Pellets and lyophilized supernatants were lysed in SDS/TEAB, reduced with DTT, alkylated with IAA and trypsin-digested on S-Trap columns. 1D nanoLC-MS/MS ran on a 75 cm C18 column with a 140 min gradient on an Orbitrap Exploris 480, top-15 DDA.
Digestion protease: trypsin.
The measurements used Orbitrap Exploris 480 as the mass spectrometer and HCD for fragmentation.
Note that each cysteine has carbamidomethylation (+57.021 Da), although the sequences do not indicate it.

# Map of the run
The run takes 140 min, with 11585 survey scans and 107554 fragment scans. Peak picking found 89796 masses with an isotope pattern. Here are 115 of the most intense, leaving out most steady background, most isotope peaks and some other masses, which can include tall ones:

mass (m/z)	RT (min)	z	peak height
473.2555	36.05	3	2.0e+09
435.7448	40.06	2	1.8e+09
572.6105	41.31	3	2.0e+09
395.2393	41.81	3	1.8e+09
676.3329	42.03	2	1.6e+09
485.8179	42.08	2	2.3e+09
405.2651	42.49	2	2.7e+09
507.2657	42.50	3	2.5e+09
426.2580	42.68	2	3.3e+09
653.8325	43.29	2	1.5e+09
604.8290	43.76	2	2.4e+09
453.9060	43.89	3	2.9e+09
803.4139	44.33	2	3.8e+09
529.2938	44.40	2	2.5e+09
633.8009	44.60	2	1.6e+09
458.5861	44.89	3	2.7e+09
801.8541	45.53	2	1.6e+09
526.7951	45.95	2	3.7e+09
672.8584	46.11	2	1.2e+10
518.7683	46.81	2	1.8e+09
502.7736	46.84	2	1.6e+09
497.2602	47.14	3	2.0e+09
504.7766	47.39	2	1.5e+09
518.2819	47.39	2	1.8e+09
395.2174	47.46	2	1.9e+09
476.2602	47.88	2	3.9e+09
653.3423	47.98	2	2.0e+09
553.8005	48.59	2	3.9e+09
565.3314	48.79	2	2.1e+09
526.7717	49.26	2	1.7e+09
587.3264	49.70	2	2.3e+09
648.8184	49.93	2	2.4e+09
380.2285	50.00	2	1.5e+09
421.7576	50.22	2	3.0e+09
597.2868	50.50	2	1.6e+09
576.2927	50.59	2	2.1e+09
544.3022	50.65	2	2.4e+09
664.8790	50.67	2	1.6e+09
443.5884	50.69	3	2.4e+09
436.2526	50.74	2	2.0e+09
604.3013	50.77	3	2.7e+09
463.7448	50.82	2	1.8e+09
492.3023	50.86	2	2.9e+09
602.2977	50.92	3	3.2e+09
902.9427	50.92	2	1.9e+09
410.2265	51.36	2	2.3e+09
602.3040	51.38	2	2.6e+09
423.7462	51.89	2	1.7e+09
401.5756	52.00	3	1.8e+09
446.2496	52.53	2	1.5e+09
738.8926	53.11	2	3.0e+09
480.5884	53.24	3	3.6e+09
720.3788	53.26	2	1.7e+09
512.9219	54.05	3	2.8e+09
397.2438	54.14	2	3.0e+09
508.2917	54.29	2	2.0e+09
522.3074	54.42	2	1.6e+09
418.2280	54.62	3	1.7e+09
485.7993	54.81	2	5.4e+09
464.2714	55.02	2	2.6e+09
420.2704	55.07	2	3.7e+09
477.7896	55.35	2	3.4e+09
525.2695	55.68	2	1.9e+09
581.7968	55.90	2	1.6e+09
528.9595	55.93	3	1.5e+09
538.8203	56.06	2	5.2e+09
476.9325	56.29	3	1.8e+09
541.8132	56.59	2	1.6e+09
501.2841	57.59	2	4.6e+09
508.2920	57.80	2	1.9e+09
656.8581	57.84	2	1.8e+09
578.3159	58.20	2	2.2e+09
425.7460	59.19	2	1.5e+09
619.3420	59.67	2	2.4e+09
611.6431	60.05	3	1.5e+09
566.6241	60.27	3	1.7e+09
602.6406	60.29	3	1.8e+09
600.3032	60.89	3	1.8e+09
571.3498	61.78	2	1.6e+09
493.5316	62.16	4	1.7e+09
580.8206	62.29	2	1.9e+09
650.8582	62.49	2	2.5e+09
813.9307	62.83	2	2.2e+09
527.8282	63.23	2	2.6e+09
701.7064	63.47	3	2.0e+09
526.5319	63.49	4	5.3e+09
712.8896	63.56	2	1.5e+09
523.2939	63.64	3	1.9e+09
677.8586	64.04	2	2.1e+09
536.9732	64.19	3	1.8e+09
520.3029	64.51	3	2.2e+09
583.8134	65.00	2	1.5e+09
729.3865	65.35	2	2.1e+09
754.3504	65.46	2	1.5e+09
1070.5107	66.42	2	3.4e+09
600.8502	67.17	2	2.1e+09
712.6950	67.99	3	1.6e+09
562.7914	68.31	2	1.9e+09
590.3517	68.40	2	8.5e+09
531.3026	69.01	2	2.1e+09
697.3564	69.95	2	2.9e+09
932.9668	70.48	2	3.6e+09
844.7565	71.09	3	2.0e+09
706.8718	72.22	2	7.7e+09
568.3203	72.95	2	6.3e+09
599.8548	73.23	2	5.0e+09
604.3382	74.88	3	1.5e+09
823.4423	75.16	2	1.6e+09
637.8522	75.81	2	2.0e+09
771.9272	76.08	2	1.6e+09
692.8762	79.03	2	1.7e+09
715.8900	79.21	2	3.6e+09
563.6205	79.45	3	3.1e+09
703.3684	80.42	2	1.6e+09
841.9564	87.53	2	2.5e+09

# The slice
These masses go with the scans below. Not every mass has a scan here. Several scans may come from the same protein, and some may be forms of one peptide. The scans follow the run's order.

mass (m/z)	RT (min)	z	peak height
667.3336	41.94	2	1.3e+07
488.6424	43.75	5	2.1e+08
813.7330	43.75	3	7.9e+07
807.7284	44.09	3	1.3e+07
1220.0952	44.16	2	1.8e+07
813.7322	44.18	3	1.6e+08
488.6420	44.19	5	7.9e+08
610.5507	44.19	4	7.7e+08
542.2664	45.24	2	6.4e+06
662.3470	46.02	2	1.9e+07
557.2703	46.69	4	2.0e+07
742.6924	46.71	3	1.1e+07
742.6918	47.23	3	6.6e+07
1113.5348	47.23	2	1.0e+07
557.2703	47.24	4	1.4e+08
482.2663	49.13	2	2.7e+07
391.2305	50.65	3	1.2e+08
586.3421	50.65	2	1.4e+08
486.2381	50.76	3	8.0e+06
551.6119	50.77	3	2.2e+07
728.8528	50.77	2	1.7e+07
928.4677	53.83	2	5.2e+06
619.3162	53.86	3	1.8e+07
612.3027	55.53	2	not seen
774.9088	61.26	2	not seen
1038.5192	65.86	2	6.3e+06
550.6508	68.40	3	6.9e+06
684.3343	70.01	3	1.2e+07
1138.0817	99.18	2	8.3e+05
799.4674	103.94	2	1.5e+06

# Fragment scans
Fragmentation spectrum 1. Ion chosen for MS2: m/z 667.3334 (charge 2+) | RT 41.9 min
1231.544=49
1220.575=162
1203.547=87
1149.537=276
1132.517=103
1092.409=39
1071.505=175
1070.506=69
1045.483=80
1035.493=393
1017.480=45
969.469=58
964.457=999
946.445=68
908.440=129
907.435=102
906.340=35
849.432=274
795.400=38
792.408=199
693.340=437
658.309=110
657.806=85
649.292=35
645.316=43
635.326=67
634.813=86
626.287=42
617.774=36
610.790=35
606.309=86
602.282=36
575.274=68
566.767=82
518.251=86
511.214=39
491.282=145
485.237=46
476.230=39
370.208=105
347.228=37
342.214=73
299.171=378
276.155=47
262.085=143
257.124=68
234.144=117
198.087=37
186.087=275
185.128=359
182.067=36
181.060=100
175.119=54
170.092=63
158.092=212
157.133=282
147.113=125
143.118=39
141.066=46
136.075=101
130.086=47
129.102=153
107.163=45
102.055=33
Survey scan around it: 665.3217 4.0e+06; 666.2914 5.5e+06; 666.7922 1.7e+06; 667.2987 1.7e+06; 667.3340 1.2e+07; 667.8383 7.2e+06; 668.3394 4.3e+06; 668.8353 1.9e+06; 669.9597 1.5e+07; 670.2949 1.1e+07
Peak assignments: none made
Likeliest peptide: no reliable match

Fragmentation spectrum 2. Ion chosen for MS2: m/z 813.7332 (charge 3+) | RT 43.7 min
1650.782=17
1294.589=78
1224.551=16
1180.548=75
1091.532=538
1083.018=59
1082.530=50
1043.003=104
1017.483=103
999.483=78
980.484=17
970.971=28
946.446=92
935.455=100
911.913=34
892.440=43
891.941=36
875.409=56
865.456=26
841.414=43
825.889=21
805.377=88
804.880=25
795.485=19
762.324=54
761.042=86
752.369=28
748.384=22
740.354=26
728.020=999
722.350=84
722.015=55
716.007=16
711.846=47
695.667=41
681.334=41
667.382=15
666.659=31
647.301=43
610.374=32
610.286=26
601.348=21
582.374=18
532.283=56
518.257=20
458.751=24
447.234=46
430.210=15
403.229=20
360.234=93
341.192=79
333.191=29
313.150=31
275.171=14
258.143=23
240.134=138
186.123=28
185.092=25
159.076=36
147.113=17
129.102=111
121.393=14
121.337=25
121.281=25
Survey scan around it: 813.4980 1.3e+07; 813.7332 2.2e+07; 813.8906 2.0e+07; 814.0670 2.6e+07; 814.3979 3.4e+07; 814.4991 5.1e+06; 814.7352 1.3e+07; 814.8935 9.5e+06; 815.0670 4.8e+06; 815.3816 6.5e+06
Peak assignments:
mz,ion
159.076,b2
240.134,b3-H2O
258.143,b3
313.150,PSGA internal
360.234,y3
458.751,y8++
532.283,y5
728.020,y21+++
740.354,b9-H2O
748.384,y13++
761.042,y22+++
841.414,y15++
891.941,y16++
892.440,y16++ M+1
935.455,y17++
970.971,y18++
999.483,y19++
1043.003,y20++
1082.530,y21-H2O++
1083.018,y21-NH3++
1091.532,y21++
Likeliest peptide: ASVPSGASTGEHEALELRDGDKGR (prob. 0.99)
From: Enolase (eno, A0A139LVL8, Bacteroides intestinalis)
Looks chimeric with: FGKNYAALDEDQQK, 2+, precursor 813.89. Ions: y1 147.113, y2 275.171, b3 333.191, y3 403.229, b4 447.234, y4 518.257, y5 647.301, b6 681.334, b7 752.369, y6 762.324, b8 865.456, y7 875.409, y8 946.446, b9 980.484, y9 1017.483, y10 1180.548, b11 1224.551, y11 1294.589

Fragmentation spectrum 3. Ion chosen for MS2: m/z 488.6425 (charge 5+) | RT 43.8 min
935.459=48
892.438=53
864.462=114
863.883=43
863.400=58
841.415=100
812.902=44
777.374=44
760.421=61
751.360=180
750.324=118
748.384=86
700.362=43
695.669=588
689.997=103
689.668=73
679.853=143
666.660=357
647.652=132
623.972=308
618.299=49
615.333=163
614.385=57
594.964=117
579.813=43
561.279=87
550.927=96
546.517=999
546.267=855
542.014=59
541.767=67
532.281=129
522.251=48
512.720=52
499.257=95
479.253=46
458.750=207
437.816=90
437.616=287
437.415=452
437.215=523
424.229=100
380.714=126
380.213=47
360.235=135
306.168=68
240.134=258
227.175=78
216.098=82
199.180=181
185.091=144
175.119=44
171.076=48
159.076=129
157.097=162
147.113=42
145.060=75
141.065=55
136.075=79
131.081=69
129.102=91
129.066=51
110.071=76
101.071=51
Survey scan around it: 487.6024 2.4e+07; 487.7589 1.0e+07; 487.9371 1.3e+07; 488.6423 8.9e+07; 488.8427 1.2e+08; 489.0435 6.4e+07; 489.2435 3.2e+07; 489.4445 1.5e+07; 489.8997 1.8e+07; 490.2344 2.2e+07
Same neutral mass as scan 2, at another charge and at about the same time. Recurring here: scan 2's b2, y3, y5, y8++, y13++, y15++ and y17++.
Peak assignments:
mz,ion
110.071,immonium H
131.081,a2
141.065,b2-H2O
159.076,b2
175.119,y1
216.098,SGA internal
240.134,b3-H2O
306.168,y8+++
360.235,y3
437.215,y21^5
437.415,y21^5 M+1
437.616,y21^5 M+2
437.816,y21^5 M+3
458.750,y8++
532.281,y5
561.279,y15+++
579.813,y10++
594.964,y16+++
615.333,y11++
623.972,y17+++
647.652,y18+++
666.660,y19+++
679.853,y12++
695.669,y20+++
748.384,y13++
812.902,y14++
841.415,y15++
935.459,y17++
Likeliest peptide: ASVPSGASTGEHEALELRDGDKGR (prob. 0.99)
From: Enolase (eno, A0A139LVL8, Bacteroides intestinalis)

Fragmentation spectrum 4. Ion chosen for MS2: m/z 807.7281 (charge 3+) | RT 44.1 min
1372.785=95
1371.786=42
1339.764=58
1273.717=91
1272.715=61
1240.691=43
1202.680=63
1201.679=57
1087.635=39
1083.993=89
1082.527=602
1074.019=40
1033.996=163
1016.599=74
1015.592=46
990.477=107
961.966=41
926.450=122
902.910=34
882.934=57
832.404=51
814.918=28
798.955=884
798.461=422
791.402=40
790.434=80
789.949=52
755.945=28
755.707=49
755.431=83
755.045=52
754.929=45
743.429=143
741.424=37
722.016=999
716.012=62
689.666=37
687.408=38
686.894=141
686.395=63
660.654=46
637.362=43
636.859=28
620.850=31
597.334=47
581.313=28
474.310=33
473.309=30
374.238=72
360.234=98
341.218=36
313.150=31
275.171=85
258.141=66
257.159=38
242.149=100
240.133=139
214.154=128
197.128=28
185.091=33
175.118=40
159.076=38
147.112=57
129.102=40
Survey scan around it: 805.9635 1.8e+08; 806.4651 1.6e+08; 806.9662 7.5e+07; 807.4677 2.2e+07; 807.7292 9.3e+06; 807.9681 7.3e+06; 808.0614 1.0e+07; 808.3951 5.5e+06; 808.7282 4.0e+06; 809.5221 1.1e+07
Peak assignments:
mz,ion
159.076,b2
175.118,y1
240.133,b3-H2O
258.141,b3
313.150,PSGA internal
360.234,y3
722.016,y21+++
832.404,y15++
882.934,y16++
926.450,y17++
961.966,y18++
990.477,y19++
1033.996,y20++
1082.527,y21++
Likeliest peptide: ASVPSGASTGEHEALELRDGD(-h2o)KGR (prob. 0.10) / ASVPSGASTGEHEALELRD(-h2o)GDKGR (prob. 0.10) / ASVPSGASTGEHEALE(-h2o)LRDGDKGR (prob. 0.05) / ASVPSGASTGE(-h2o)HEALELRDGDKGR (prob. 0.05)
These differ only in where the modification sits.
From: Enolase (eno, A0A139LVL8, Bacteroides intestinalis), if the peptide is right

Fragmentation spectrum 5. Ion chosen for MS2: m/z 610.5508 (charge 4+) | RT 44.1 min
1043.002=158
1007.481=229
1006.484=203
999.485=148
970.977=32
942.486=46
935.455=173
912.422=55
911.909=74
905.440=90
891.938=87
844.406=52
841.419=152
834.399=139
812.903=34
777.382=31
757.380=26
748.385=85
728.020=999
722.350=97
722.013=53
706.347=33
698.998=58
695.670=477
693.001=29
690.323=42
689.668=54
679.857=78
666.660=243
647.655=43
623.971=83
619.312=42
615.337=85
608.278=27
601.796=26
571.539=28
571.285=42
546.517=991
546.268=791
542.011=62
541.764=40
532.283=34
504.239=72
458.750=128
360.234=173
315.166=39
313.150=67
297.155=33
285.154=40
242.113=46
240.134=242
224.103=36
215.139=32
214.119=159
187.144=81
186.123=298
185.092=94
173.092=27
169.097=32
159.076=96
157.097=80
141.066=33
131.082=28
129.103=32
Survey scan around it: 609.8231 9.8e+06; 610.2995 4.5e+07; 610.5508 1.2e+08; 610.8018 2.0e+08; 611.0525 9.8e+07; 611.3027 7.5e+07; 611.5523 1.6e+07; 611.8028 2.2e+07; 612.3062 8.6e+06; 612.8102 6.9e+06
The same neutral mass as scan 3, at another charge and at about the same time. Recurring here: that scan's y13++, y14++, y15++, y17++, y17+++, y18+++, y19+++ and y20+++.
Peak assignments:
mz,ion
131.082,a2
141.066,b2-H2O
157.097,PS-CO internal
159.076,b2
185.092,PS internal
186.123,KG internal
224.103,PSG-H2O internal
240.134,b3-H2O
242.113,PSG internal
313.150,PSGA internal
360.234,y3
458.750,y8++
532.283,y5
546.268,y21++++
546.517,y21++++ M+1
615.337,y11++
623.971,y17+++
647.655,y18+++
666.660,y19+++
679.857,y12++
695.670,y20+++
728.020,y21+++
748.385,y13++
812.903,y14++
841.419,y15++
891.938,y16++
935.455,y17++
970.977,y18++
999.485,y19++
1043.002,y20++
Likeliest peptide: ASVPSGASTGEHEALELRDGDKGR (prob. 0.99)
From: Enolase (eno, A0A139LVL8, Bacteroides intestinalis)
Looks chimeric with: NVTAGASPM(ox)DIK, 2+, precursor 610.30. Ions: b2 214.119, b3 315.166, y5 619.312, y6 706.347, y7 777.382, y8 834.399, y9 905.440, y10 1006.484

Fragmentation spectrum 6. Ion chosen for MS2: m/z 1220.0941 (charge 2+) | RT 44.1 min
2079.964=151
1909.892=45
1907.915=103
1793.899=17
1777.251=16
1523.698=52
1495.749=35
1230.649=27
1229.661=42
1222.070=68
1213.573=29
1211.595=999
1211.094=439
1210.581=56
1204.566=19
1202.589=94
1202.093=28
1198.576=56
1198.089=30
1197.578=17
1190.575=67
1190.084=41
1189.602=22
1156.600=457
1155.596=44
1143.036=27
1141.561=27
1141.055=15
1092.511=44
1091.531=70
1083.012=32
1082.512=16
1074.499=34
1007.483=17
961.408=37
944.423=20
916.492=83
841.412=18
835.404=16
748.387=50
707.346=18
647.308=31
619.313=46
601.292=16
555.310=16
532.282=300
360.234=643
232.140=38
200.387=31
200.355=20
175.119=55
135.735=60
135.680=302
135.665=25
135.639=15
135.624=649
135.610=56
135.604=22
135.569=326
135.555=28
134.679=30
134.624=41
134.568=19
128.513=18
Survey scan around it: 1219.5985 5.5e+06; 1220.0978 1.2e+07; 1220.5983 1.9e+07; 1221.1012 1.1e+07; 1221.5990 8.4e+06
Same neutral mass as scan 5, in a different charge state and at about the same time. Recurring here: scan 5's y3, y5, y13++ and y15++.
Peak assignments:
mz,ion
175.119,y1
232.140,y2
360.234,y3
532.282,y5
647.308,y6
748.387,y13++
841.412,y15++
916.492,y8
944.423,b11
1082.512,y21-H2O++
1083.012,y21-NH3++
1091.531,y21++
1141.055,y22++
1141.561,y22++ M+1
1211.094,precursor-H2O++
1211.595,precursor-NH3++
1229.661,y11
1495.749,y13
1523.698,b16
1907.915,b19
2079.964,b21
Likeliest peptide: ASVPSGASTGEHEALELRDGDKGR (prob. 0.90)
From: Enolase (eno, A0A139LVL8, Bacteroides intestinalis)

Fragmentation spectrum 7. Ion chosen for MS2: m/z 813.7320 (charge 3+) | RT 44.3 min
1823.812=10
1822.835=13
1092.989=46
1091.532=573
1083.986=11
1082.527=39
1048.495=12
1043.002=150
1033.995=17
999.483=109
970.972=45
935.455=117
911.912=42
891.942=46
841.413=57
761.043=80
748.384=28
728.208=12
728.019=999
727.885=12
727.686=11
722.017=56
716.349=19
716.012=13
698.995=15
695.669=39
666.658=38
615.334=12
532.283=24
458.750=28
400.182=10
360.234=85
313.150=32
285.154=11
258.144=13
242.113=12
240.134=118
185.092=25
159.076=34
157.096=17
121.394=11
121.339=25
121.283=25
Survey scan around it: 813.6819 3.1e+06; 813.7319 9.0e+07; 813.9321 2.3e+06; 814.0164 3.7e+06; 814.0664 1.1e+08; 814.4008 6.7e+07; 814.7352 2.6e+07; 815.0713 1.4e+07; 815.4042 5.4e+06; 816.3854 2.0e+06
Same neutral mass as scan 5, at another charge and at about the same time. The peaks in common include that scan's y13++, y15++, y16++, y17++, y18++, y19++, y20++ and y21+++.
Peak assignments:
mz,ion
157.096,PS-CO internal
159.076,b2
185.092,PS internal
240.134,b3-H2O
242.113,PSG internal
258.144,b3
313.150,PSGA internal
360.234,y3
400.182,PSGAS internal
458.750,y8++
532.283,y5
615.334,y11++
728.019,y21+++
748.384,y13++
761.043,y22+++
841.413,y15++
891.942,y16++
935.455,y17++
970.972,y18++
999.483,y19++
1033.995,y20-H2O++
1043.002,y20++
1082.527,y21-H2O++
1091.532,y21++
Likeliest peptide: ASVPSGASTGEHEALELRDGDKGR (prob. 0.99)
From: Enolase (eno, A0A139LVL8, Bacteroides intestinalis)

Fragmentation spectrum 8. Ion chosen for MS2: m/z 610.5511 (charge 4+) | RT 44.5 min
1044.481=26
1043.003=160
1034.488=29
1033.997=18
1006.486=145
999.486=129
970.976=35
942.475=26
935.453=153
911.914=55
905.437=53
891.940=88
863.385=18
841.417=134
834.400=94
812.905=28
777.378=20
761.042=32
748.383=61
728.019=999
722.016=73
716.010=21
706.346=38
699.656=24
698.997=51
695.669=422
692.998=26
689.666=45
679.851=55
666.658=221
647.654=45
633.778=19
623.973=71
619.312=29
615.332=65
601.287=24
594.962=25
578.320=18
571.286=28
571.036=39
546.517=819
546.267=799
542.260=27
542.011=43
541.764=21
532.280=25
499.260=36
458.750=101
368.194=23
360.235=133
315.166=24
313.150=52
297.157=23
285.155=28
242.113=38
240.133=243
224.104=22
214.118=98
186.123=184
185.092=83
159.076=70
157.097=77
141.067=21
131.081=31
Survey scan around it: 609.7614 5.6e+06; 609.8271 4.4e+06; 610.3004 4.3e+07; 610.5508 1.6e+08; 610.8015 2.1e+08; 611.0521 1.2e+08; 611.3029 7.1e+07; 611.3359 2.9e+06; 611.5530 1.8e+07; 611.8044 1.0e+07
The same neutral mass as scan 3, in a different charge state. Shared peaks include that scan's y14++, y15++, y16+++, y17++, y17+++, y18+++, y19+++ and y20+++.
Peak assignments:
mz,ion
131.081,a2
141.067,b2-H2O
157.097,PS-CO internal
159.076,b2
185.092,PS internal
186.123,KG internal
224.104,PSG-H2O internal
240.133,b3-H2O
242.113,PSG internal
313.150,PSGA internal
360.235,y3
458.750,y8++
532.280,y5
546.267,y21++++
546.517,y21++++ M+1
571.036,y22++++
571.286,y22++++ M+1
594.962,y16+++
615.332,y11++
623.973,y17+++
647.654,y18+++
666.658,y19+++
679.851,y12++
695.669,y20+++
728.019,y21+++
748.383,y13++
761.042,y22+++
812.905,y14++
841.417,y15++
891.940,y16++
935.453,y17++
970.976,y18++
999.486,y19++
1033.997,y20-H2O++
1034.488,y20-NH3++
1043.003,y20++
Likeliest peptide: ASVPSGASTGEHEALELRDGDKGR (prob. 0.99)
From: Enolase (eno, A0A139LVL8, Bacteroides intestinalis)

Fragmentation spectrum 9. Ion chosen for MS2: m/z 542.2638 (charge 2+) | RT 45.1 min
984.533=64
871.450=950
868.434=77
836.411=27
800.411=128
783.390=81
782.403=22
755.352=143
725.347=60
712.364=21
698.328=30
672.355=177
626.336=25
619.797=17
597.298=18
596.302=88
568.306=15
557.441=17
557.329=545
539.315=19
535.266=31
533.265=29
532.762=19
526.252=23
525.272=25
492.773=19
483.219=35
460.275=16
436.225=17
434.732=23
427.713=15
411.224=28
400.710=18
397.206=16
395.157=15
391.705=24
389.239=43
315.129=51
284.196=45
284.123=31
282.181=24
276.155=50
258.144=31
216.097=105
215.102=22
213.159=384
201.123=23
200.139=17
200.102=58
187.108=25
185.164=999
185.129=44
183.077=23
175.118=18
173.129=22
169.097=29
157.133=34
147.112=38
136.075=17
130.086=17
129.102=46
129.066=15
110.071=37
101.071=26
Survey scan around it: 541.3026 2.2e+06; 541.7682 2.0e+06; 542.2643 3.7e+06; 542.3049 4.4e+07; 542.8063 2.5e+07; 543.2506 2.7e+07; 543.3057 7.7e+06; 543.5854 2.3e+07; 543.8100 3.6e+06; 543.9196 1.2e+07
Peak assignments:
mz,ion
136.075,immonium Y
175.118,y1
216.097,b2
533.265,precursor-H2O++
535.266,y4
698.328,y5
755.352,y6
868.434,y7
Likeliest peptide: TNLGYCTVR (prob. 0.90)
From: Efflux RND transporter periplasmic adaptor subunit (DWX27_05390, A0AAQ0LPR7, Bacteroides intestinalis)
Looks chimeric with: VIAQDPAIEK, 2+, precursor 542.31. Ions: y1 147.112, b2 213.159, y2 276.155, b3 284.196, y3 389.239, y4 460.275, y5 557.329, y6 672.355, y7 800.411, y8 871.450, y9 984.533

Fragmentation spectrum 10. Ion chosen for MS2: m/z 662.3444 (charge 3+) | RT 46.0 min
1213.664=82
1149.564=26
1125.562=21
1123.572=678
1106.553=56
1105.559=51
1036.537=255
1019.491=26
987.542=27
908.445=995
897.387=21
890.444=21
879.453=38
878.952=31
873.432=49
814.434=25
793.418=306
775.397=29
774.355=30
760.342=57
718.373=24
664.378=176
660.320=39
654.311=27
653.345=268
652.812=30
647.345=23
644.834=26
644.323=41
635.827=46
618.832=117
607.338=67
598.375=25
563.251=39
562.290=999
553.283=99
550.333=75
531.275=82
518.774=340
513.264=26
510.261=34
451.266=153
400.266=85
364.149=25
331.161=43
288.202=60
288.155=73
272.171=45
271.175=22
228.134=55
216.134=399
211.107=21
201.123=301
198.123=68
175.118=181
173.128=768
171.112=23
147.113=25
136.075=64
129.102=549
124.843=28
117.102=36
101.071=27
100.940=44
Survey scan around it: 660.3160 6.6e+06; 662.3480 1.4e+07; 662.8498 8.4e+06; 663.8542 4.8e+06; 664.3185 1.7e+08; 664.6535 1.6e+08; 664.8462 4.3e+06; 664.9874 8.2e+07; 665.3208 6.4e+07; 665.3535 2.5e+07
Peak assignments:
mz,ion
101.071,immonium Q
129.102,y1-H2O
136.075,immonium Y
147.113,y1
211.107,b2-NH3
228.134,b2
607.338,y10++
814.434,y14++
878.952,y15++
879.453,y15++ M+1
1213.664,y10
Likeliest peptide: VQETNAQPGEYLTIHRK isolated at M+1 (prob. 0.45)
From: Uncharacterized protein (BILFYP9_01191, A0A6N2SRZ1, Bacteroides intestinalis), if the peptide is right

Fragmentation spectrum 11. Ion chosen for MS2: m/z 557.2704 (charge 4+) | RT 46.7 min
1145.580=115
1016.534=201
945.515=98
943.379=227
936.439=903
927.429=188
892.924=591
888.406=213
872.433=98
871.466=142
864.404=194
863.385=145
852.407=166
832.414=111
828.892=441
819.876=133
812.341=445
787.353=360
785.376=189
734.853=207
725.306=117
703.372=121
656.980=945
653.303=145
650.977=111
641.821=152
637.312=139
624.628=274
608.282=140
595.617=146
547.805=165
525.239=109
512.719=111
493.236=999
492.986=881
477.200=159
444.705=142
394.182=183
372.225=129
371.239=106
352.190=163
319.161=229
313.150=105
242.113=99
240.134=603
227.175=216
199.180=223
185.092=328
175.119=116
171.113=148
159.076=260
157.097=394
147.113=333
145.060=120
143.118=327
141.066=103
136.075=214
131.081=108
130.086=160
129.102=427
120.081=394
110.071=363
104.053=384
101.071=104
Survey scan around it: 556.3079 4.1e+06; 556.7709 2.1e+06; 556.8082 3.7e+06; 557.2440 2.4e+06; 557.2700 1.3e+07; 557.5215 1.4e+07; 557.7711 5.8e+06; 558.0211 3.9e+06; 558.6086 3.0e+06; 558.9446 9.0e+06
Compared with scan 6, the neutral mass is about 213.12 Da lighter. Moved by the same mass, divided by the ion's charge: scan 6's y3 to 147.113 (y1 here), y5 to 319.161 (y3 here), y8 to 703.372 (y6 here), y11 to 1016.534 (y9 here), y13++ to 641.821 (y11++ here).
Peak assignments:
mz,ion
110.071,immonium H
129.102,y1-H2O
130.086,y1-NH3
131.081,a2
141.066,b2-H2O
145.060,SG internal
147.113,y1
157.097,PS-CO internal
159.076,b2
185.092,PS internal
240.134,b3-H2O
242.113,PSG internal
313.150,PSGA internal
319.161,y3
352.190,y6++
492.986,y19++++
493.236,y19++++ M+1
595.617,y17+++
624.628,y18+++
641.821,y11++
656.980,y19+++
703.372,y6
734.853,y13++
785.376,y14++
828.892,y15++
832.414,y7
864.404,y16++
892.924,y17++
927.429,y18-H2O++
936.439,y18++
1016.534,y9
1145.580,y10
Likeliest peptide: ASVPSGASTGEHEALELRDGDK (prob. 0.99)
From: Enolase (eno, A0A139LVL8, Bacteroides intestinalis)

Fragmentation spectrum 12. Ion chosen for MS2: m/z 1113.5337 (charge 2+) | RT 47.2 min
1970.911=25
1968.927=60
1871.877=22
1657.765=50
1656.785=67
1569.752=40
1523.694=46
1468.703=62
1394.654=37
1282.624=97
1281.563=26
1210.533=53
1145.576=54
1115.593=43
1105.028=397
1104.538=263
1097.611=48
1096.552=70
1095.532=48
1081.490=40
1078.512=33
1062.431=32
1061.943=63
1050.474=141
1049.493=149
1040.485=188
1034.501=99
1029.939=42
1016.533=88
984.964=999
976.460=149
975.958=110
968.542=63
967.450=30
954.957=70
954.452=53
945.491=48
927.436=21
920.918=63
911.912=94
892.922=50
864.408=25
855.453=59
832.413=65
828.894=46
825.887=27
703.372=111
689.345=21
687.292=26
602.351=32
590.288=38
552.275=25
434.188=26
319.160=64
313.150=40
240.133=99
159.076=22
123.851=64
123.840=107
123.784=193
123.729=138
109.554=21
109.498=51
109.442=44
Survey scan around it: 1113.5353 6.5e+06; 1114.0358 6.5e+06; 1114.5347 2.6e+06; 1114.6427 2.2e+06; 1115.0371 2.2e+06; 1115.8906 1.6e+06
The same neutral mass as scan 11, at another charge. The peaks in common include scan 11's y3, y6, y7, y9, y10, y15++, y16++ and y17++.
Peak assignments:
mz,ion
159.076,b2
240.133,b3-H2O
313.150,PSGA internal
319.160,y3
434.188,y4
552.275,b7-H2O
590.288,y5
703.372,y6
828.894,y15++
832.413,y7
864.408,y16++
892.922,y17++
927.436,y18-H2O++
945.491,y8
954.452,b19++
954.957,b19++ M+1
975.958,y19-H2O++
976.460,y19-NH3++
984.964,y19++
1016.533,y9
1034.501,y20++
1040.485,b21++
1081.490,b12
1104.538,precursor-H2O++
1105.028,precursor-NH3++
1145.576,y10
1210.533,b13
1281.563,b14
1282.624,y11
1394.654,b15
1468.703,y13
1523.694,b16
1569.752,y14
1656.785,y15
1871.877,y18
1968.927,y19
Likeliest peptide: ASVPSGASTGEHEALELRDGDK (prob. 0.99)
From: Enolase (eno, A0A139LVL8, Bacteroides intestinalis)

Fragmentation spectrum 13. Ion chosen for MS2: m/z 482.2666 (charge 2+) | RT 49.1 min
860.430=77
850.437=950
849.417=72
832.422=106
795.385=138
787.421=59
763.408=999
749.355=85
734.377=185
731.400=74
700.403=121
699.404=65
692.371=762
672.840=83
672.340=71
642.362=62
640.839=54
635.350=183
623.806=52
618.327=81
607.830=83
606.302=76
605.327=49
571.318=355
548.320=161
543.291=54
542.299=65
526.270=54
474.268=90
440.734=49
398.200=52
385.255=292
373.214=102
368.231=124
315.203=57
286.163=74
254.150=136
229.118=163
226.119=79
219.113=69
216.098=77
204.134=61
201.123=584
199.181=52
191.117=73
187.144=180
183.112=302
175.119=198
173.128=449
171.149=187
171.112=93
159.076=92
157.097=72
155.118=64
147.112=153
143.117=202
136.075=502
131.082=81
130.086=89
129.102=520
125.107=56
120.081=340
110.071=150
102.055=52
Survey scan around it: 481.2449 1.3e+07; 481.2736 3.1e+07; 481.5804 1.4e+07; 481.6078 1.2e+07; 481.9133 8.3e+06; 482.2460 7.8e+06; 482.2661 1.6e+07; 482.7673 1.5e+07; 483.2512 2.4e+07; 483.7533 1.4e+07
Peak assignments:
mz,ion
131.082,SA-CO internal
136.075,immonium Y
159.076,SA internal
173.128,a2
175.119,y1
183.112,b2-H2O
201.123,b2
216.098,SAG internal
254.150,b3-H2O
368.231,y3-NH3
385.255,y3
398.200,b5-H2O
548.320,y4
618.327,y5-NH3
635.350,y5
692.371,y6
763.408,y7
832.422,y8-H2O
850.437,y8
Likeliest peptide: LSAGSYPIR (prob. 0.99)
From: Uncharacterized protein (BILFYP9_01191, A0A6N2SRZ1, Bacteroides intestinalis)

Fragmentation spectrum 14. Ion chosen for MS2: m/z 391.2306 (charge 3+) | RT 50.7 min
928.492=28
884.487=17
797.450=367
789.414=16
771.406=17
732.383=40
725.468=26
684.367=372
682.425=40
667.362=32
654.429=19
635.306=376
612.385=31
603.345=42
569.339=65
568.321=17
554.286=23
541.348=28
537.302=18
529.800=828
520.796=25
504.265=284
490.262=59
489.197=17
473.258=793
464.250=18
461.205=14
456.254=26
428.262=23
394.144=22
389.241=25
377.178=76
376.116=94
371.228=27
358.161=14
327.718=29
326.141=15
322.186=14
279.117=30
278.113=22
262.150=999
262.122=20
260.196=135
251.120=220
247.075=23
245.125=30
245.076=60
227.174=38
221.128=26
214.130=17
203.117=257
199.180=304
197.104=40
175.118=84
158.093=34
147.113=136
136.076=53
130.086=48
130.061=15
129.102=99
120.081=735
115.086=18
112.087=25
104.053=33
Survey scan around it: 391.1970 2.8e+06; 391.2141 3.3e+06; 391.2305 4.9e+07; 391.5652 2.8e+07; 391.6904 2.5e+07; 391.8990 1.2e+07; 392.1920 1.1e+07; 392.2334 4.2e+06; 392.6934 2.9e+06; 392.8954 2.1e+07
Peak assignments:
mz,ion
112.087,immonium R-NH3
158.093,y1-NH3
175.118,y1
199.180,a2
214.130,GR internal
227.174,b2
245.125,y2-NH3
262.150,y2
377.178,y3
456.254,IGRE internal
464.250,y8-H2O++
473.258,y8++
490.262,y4
520.796,y9-H2O++
529.800,y9++
541.348,a5
569.339,b5
603.345,y5
654.429,a6
682.425,b6
732.383,y6
Likeliest peptide: IIGREILDSR (prob. 0.99)
From: Enolase (eno, A0A139LVL8, Bacteroides intestinalis)

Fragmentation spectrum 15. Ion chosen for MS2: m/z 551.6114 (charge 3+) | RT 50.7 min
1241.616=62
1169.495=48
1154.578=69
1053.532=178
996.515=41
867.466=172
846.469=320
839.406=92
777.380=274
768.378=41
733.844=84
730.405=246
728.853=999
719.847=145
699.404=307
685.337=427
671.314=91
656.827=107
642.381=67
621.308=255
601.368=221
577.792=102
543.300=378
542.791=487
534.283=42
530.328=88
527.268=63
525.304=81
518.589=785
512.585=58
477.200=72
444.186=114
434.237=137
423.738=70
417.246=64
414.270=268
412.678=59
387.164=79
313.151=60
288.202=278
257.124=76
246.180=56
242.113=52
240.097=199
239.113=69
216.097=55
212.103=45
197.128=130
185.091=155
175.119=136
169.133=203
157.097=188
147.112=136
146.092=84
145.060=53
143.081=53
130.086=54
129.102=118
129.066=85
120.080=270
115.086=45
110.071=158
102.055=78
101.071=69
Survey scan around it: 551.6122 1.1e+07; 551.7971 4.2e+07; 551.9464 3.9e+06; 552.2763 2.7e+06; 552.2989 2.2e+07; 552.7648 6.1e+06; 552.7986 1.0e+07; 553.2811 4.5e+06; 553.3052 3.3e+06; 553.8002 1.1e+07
Peak assignments:
mz,ion
101.071,GA-CO internal
102.055,immonium E
110.071,immonium H
129.066,GA internal
145.060,SG internal
157.097,PS-CO internal
169.133,a2
175.119,y1
185.091,PS internal
197.128,b2
216.097,SGA internal
242.113,PSG internal
288.202,y2
313.151,PSGA internal
417.246,y3
434.237,y7++
518.589,y15+++
527.268,y9++
530.328,y4
577.792,y10++
601.368,y5
621.308,y11++
656.827,y12++
685.337,y13++
719.847,y14-H2O++
728.853,y14++
730.405,y6
768.378,y15-H2O++
777.380,y15++
867.466,y7
996.515,y8
1053.532,y9
1154.578,y10
1241.616,y11
Likeliest peptide: VPSGASTGEHEALELR (prob. 0.99)
From: Enolase (eno, A0A139LVL8, Bacteroides intestinalis)

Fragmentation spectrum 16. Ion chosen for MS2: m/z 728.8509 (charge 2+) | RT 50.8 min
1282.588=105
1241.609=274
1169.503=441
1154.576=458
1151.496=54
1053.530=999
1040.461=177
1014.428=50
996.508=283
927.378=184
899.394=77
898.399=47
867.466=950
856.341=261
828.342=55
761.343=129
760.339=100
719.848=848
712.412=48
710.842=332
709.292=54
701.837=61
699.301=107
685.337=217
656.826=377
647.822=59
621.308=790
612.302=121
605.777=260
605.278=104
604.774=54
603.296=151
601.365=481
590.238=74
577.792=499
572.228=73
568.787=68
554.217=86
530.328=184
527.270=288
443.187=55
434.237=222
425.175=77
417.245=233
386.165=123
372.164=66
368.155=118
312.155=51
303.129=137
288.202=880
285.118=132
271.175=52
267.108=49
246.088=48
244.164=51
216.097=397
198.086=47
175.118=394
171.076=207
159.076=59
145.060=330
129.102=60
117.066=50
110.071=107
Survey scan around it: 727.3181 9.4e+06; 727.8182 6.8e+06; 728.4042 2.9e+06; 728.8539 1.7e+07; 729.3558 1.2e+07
Compared with scan 15, the neutral mass is about 196.13 Da lighter. The two peak together, so the shorter may have broken off the longer in the ion source. Recurring here: scan 15's y9, y9++, y10, y10++, y11, y11++, y12++ and y13++.
Peak assignments:
mz,ion
110.071,immonium H
117.066,a2
145.060,b2
159.076,AS internal
175.118,y1
198.086,b3-H2O
216.097,b3
267.108,EH internal
271.175,y2-NH3
285.118,b4-H2O
288.202,y2
303.129,b4
386.165,b5-H2O
417.245,y3
425.175,TGEH internal
434.237,y7++
443.187,b6-H2O
527.270,y9++
530.328,y4
568.787,y10-H2O++
572.228,b7-H2O
577.792,y10++
590.238,b7
601.365,y5
612.302,y11-H2O++
621.308,y11++
647.822,y12-H2O++
656.826,y12++
685.337,y13++
709.292,b8-H2O
719.848,precursor-H2O++
828.342,a9
856.341,b9
867.466,y7
927.378,b10
996.508,y8
1040.461,b11
1053.530,y9
1151.496,b12-H2O
1154.576,y10
1169.503,b12
1241.609,y11
1282.588,b13
Likeliest peptide: SGASTGEHEALELR (prob. 0.99)
From: Enolase (eno, A0A139LVL8, Bacteroides intestinalis)

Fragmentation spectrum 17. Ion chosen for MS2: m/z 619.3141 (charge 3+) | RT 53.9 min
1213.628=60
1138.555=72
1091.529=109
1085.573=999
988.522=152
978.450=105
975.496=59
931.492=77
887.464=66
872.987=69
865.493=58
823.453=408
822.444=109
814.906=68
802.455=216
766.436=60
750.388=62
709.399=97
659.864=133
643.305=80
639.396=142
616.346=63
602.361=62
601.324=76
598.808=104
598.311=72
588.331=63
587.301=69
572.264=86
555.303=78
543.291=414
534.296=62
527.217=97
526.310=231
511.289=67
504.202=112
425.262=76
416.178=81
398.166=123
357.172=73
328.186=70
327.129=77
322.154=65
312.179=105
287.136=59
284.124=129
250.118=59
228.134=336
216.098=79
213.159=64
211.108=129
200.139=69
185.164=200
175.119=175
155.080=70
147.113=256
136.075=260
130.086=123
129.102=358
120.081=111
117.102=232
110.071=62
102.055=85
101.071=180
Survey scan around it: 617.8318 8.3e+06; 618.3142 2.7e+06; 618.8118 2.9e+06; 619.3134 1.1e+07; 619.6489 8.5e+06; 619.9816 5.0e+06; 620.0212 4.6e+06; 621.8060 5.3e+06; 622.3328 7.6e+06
Peak assignments:
mz,ion
101.071,immonium Q
102.055,immonium E
110.071,immonium H
136.075,immonium Y
155.080,PG internal
175.119,y1
200.139,a2
211.108,b2-NH3
216.098,TN internal
228.134,b2
284.124,PGE internal
287.136,TNA internal
312.179,y2
357.172,b3
416.178,ETNA internal
425.262,y3
526.310,y4
543.291,y9++
572.264,b5
598.311,y10-H2O++
598.808,y10-NH3++
639.396,y5
643.305,b6
750.388,y13++
802.455,y6
814.906,y14++
931.492,y7
988.522,y8
1085.573,y9
1213.628,y10
Likeliest peptide: VQETNAQPGEYLTIHR (prob. 0.99)
From: Uncharacterized protein (BILFYP9_01191, A0A6N2SRZ1, Bacteroides intestinalis)

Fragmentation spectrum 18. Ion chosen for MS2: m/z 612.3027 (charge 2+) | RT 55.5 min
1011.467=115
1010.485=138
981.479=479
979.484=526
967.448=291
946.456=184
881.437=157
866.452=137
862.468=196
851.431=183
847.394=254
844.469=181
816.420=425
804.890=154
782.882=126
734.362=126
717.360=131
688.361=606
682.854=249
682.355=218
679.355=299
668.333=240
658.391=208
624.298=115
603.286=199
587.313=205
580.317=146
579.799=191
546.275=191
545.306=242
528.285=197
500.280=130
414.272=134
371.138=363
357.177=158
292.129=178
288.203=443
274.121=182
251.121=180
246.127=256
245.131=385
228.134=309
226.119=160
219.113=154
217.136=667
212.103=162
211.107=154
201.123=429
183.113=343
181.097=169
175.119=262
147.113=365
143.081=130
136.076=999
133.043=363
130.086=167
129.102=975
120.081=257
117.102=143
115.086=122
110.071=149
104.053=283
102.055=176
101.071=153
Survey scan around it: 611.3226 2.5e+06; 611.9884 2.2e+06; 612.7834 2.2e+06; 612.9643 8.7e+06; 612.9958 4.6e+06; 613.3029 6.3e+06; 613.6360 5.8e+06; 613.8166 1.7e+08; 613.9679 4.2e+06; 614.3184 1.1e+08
Peak assignments:
mz,ion
101.071,immonium Q
104.053,immonium M
136.076,immonium Y
175.119,y1
217.136,a2
245.131,b2
288.203,y2
500.280,y4
587.313,y5
688.361,y6
816.420,y7
979.484,y8
Likeliest peptide: MLYQTSPDIR (prob. 0.90)
From: Uncharacterized protein (BILFYP9_01191, A0A6N2SRZ1, Bacteroides intestinalis)

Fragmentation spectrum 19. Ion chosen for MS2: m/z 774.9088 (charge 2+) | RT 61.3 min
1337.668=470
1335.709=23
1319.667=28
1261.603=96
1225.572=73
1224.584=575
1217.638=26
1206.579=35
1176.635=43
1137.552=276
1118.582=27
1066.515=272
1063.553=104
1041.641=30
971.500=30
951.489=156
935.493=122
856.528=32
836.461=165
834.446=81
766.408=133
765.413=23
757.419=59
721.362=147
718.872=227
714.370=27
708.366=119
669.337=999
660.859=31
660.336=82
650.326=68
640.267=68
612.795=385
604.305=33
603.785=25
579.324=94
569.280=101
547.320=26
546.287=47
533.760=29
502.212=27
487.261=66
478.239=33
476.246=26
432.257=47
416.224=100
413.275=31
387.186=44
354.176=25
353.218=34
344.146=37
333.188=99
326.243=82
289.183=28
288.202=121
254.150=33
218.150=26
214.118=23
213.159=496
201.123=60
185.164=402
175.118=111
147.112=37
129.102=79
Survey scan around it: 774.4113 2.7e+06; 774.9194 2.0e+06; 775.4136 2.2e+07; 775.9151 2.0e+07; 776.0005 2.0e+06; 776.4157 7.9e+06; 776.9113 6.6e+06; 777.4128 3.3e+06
Peak assignments:
mz,ion
175.118,y1
214.118,b2
354.176,b4-H2O
416.224,y4
487.261,y5
650.326,y6
714.370,b7
721.362,y7
765.413,precursor-H2O++
834.446,y8
935.493,y9
1063.553,y10
1176.635,y11
Likeliest peptide: VNGTLQTIAYAPGSR isolated at M+1 (prob. 0.90)
From: Efflux RND transporter periplasmic adaptor subunit (DWX27_05390, A0AAQ0LPR7, Bacteroides intestinalis)

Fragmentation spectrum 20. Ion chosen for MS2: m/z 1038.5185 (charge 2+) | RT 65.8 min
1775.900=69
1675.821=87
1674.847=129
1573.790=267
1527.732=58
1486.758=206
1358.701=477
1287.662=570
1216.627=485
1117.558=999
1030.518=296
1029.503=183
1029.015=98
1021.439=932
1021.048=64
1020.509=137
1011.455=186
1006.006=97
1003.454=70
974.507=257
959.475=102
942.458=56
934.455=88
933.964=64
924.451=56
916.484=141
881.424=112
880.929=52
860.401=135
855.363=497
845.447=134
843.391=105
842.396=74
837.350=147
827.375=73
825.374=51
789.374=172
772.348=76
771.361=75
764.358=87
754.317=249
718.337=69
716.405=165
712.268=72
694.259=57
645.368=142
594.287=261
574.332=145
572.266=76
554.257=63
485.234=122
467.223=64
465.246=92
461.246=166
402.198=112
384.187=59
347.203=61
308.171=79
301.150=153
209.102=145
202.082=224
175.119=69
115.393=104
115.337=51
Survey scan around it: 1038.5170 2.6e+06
Peak assignments:
mz,ion
175.119,y1
202.082,b2
301.150,b3
347.203,y3
384.187,b4-H2O
402.198,b4
461.246,y4
485.234,b5-H2O
572.266,b6-H2O
574.332,y5
645.368,y6
716.405,y7
718.337,b7
771.361,b8-H2O
772.348,b8-NH3
789.374,b8
842.396,b9-H2O
843.391,b9-NH3
845.447,y8
916.484,y9
942.458,b10-NH3
959.475,b10
1030.518,y10
1117.558,y11
1216.627,y12
1287.662,y13
1358.701,y14
1486.758,y15
1573.790,y16
1674.847,y17
1775.900,y18
Likeliest peptide: SNVTTSQAAVSNAEAALNTAR (prob. 0.99)
From: Efflux RND transporter periplasmic adaptor subunit (DWX27_05390, A0AAQ0LPR7, Bacteroides intestinalis)

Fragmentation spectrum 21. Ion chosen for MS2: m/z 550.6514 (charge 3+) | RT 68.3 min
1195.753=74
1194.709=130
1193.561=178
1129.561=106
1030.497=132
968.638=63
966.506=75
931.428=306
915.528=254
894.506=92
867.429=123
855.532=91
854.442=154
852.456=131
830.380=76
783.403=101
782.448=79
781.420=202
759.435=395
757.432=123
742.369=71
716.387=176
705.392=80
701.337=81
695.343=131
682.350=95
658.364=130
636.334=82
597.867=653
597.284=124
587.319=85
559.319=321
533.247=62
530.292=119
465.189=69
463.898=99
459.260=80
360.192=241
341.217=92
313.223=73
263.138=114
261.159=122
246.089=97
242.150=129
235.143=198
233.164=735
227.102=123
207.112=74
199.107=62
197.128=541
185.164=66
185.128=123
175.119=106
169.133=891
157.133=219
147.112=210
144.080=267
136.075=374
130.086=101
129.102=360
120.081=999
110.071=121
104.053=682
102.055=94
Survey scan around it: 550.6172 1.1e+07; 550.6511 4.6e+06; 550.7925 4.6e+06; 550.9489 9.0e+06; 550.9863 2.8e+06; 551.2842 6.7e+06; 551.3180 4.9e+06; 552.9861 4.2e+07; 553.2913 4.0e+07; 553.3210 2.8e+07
Peak assignments:
mz,ion
102.055,immonium E
104.053,immonium M
129.102,y1-H2O
130.086,y1-NH3
147.112,y1
597.867,y11++
855.532,y8
968.638,y9
1194.709,y11
Likeliest peptide: GAMPVPEISVARPVVK (prob. 0.90)
From: Efflux RND transporter periplasmic adaptor subunit (DWX27_05390, A0AAQ0LPR7, Bacteroides intestinalis)
Looks chimeric with: FIPVYVTENM(ox)VGHK, 3+, precursor 550.62. Ions: b2 261.159, y6 701.337, y7 830.380, y8 931.428, y9 1030.497, y10 1193.561

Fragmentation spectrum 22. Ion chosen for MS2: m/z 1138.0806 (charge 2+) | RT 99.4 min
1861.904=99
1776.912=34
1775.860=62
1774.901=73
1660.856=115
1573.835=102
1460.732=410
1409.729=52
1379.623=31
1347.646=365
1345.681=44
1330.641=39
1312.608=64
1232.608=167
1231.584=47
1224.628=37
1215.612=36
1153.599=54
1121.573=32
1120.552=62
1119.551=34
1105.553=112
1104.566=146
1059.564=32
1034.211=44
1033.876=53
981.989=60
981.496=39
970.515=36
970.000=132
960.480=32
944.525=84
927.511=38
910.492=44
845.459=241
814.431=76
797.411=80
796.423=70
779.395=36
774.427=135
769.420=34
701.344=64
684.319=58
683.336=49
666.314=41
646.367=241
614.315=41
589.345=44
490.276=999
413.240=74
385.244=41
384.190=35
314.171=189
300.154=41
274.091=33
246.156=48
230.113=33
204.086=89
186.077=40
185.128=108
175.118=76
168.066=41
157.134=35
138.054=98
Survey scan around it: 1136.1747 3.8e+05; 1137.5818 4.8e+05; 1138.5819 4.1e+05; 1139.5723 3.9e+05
Peak assignments: none made
Likeliest peptide: unassigned

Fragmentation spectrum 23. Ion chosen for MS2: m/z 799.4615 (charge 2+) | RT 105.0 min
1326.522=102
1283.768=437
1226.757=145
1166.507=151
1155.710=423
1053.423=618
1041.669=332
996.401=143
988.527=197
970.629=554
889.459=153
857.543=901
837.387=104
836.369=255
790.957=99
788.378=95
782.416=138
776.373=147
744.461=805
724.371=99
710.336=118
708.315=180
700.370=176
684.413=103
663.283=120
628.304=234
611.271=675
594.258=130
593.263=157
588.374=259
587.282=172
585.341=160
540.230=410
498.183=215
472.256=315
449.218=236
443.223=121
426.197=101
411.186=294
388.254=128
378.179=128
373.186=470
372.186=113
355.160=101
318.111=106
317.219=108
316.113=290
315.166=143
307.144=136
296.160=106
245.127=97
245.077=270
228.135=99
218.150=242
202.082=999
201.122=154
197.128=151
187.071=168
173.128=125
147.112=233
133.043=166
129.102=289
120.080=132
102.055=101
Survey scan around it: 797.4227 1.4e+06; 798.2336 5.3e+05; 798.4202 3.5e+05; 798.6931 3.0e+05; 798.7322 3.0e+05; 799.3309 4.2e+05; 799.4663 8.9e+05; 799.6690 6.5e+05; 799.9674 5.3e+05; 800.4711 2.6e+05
Peak assignments:
mz,ion
129.102,y1-H2O
147.112,y1
201.122,y2-NH3
202.082,b2
218.150,y2
228.135,NL internal
315.166,b3
317.219,y3
355.160,b4-NH3
372.186,b4
388.254,y4
426.197,b5-NH3
443.223,b5
588.374,y6
628.304,b7
744.461,y8
790.957,precursor-NH3++
857.543,y9
970.629,y10
1041.669,y11
1155.710,y12
1283.768,y14
Likeliest peptide: SNLGANAILGVSLAVAK (prob. 0.90)
From: Enolase (eno, A0A139LVL8, Bacteroides intestinalis)

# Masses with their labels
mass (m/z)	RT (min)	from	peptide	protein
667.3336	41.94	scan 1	no label	-
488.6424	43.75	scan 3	ASVPSGASTGEHEALELRDGDKGR	eno
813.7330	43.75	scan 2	ASVPSGASTGEHEALELRDGDKGR	eno
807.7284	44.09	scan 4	ASVPSGASTGEHEALELRDGD(-h2o)KGR (only a guess)	eno, if the peptide is right
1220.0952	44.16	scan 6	ASVPSGASTGEHEALELRDGDKGR	eno
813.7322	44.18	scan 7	ASVPSGASTGEHEALELRDGDKGR	eno
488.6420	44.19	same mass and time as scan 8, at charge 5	ASVPSGASTGEHEALELRDGDKGR	eno
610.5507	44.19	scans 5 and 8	ASVPSGASTGEHEALELRDGDKGR	eno
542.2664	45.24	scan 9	TNLGYCTVR	Efflux RND transporter periplasmic adaptor subunit (A0AAQ0LPR7)
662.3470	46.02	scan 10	VQETNAQPGEYLTIHRK isolated at M+1 (only a guess)	Uncharacterized protein (A0A6N2SRZ1), if the peptide is right
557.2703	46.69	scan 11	ASVPSGASTGEHEALELRDGDK	eno
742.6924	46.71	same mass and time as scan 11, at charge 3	ASVPSGASTGEHEALELRDGDK	eno
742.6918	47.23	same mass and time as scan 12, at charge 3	ASVPSGASTGEHEALELRDGDK	eno
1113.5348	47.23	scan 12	ASVPSGASTGEHEALELRDGDK	eno
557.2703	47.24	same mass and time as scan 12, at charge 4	ASVPSGASTGEHEALELRDGDK	eno
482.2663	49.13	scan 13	LSAGSYPIR	Uncharacterized protein (A0A6N2SRZ1)
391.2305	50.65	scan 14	IIGREILDSR	eno
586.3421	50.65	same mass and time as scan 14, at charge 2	IIGREILDSR	eno
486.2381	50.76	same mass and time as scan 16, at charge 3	SGASTGEHEALELR	eno
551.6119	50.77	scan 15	VPSGASTGEHEALELR	eno
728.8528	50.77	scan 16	SGASTGEHEALELR	eno
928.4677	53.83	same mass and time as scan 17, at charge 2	VQETNAQPGEYLTIHR	Uncharacterized protein (A0A6N2SRZ1)
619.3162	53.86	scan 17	VQETNAQPGEYLTIHR	Uncharacterized protein (A0A6N2SRZ1)
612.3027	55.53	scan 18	MLYQTSPDIR	Uncharacterized protein (A0A6N2SRZ1)
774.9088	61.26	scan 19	VNGTLQTIAYAPGSR isolated at M+1	Efflux RND transporter periplasmic adaptor subunit (A0AAQ0LPR7)
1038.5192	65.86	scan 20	SNVTTSQAAVSNAEAALNTAR	Efflux RND transporter periplasmic adaptor subunit (A0AAQ0LPR7)
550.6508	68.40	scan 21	GAMPVPEISVARPVVK	Efflux RND transporter periplasmic adaptor subunit (A0AAQ0LPR7)
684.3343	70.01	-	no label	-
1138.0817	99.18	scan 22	no label	-
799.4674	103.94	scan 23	SNLGANAILGVSLAVAK	eno

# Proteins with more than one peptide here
- Scans 2, 3, 5, 6, 7, 8, 11, 12, 14, 15, 16 and 23: 6 peptides of Enolase (eno, A0A139LVL8, Bacteroides intestinalis). These scans cover residues 6-15, 34-57 and 103-119 of its 426 residues. Scan 4 may belong here too.
- Scans 9, 19, 20 and 21: 4 peptides of Efflux RND transporter periplasmic adaptor subunit (DWX27_05390, A0AAQ0LPR7, Bacteroides intestinalis). These scans cover residues 27-42, 66-80 and 142-171 of its 372 residues.
- Scans 13, 17 and 18: 3 peptides of Uncharacterized protein (BILFYP9_01191, A0A6N2SRZ1, Bacteroides intestinalis). These scans cover residues 351-360, 495-510 and 762-770 of its 789 residues. Scan 10 may belong here too.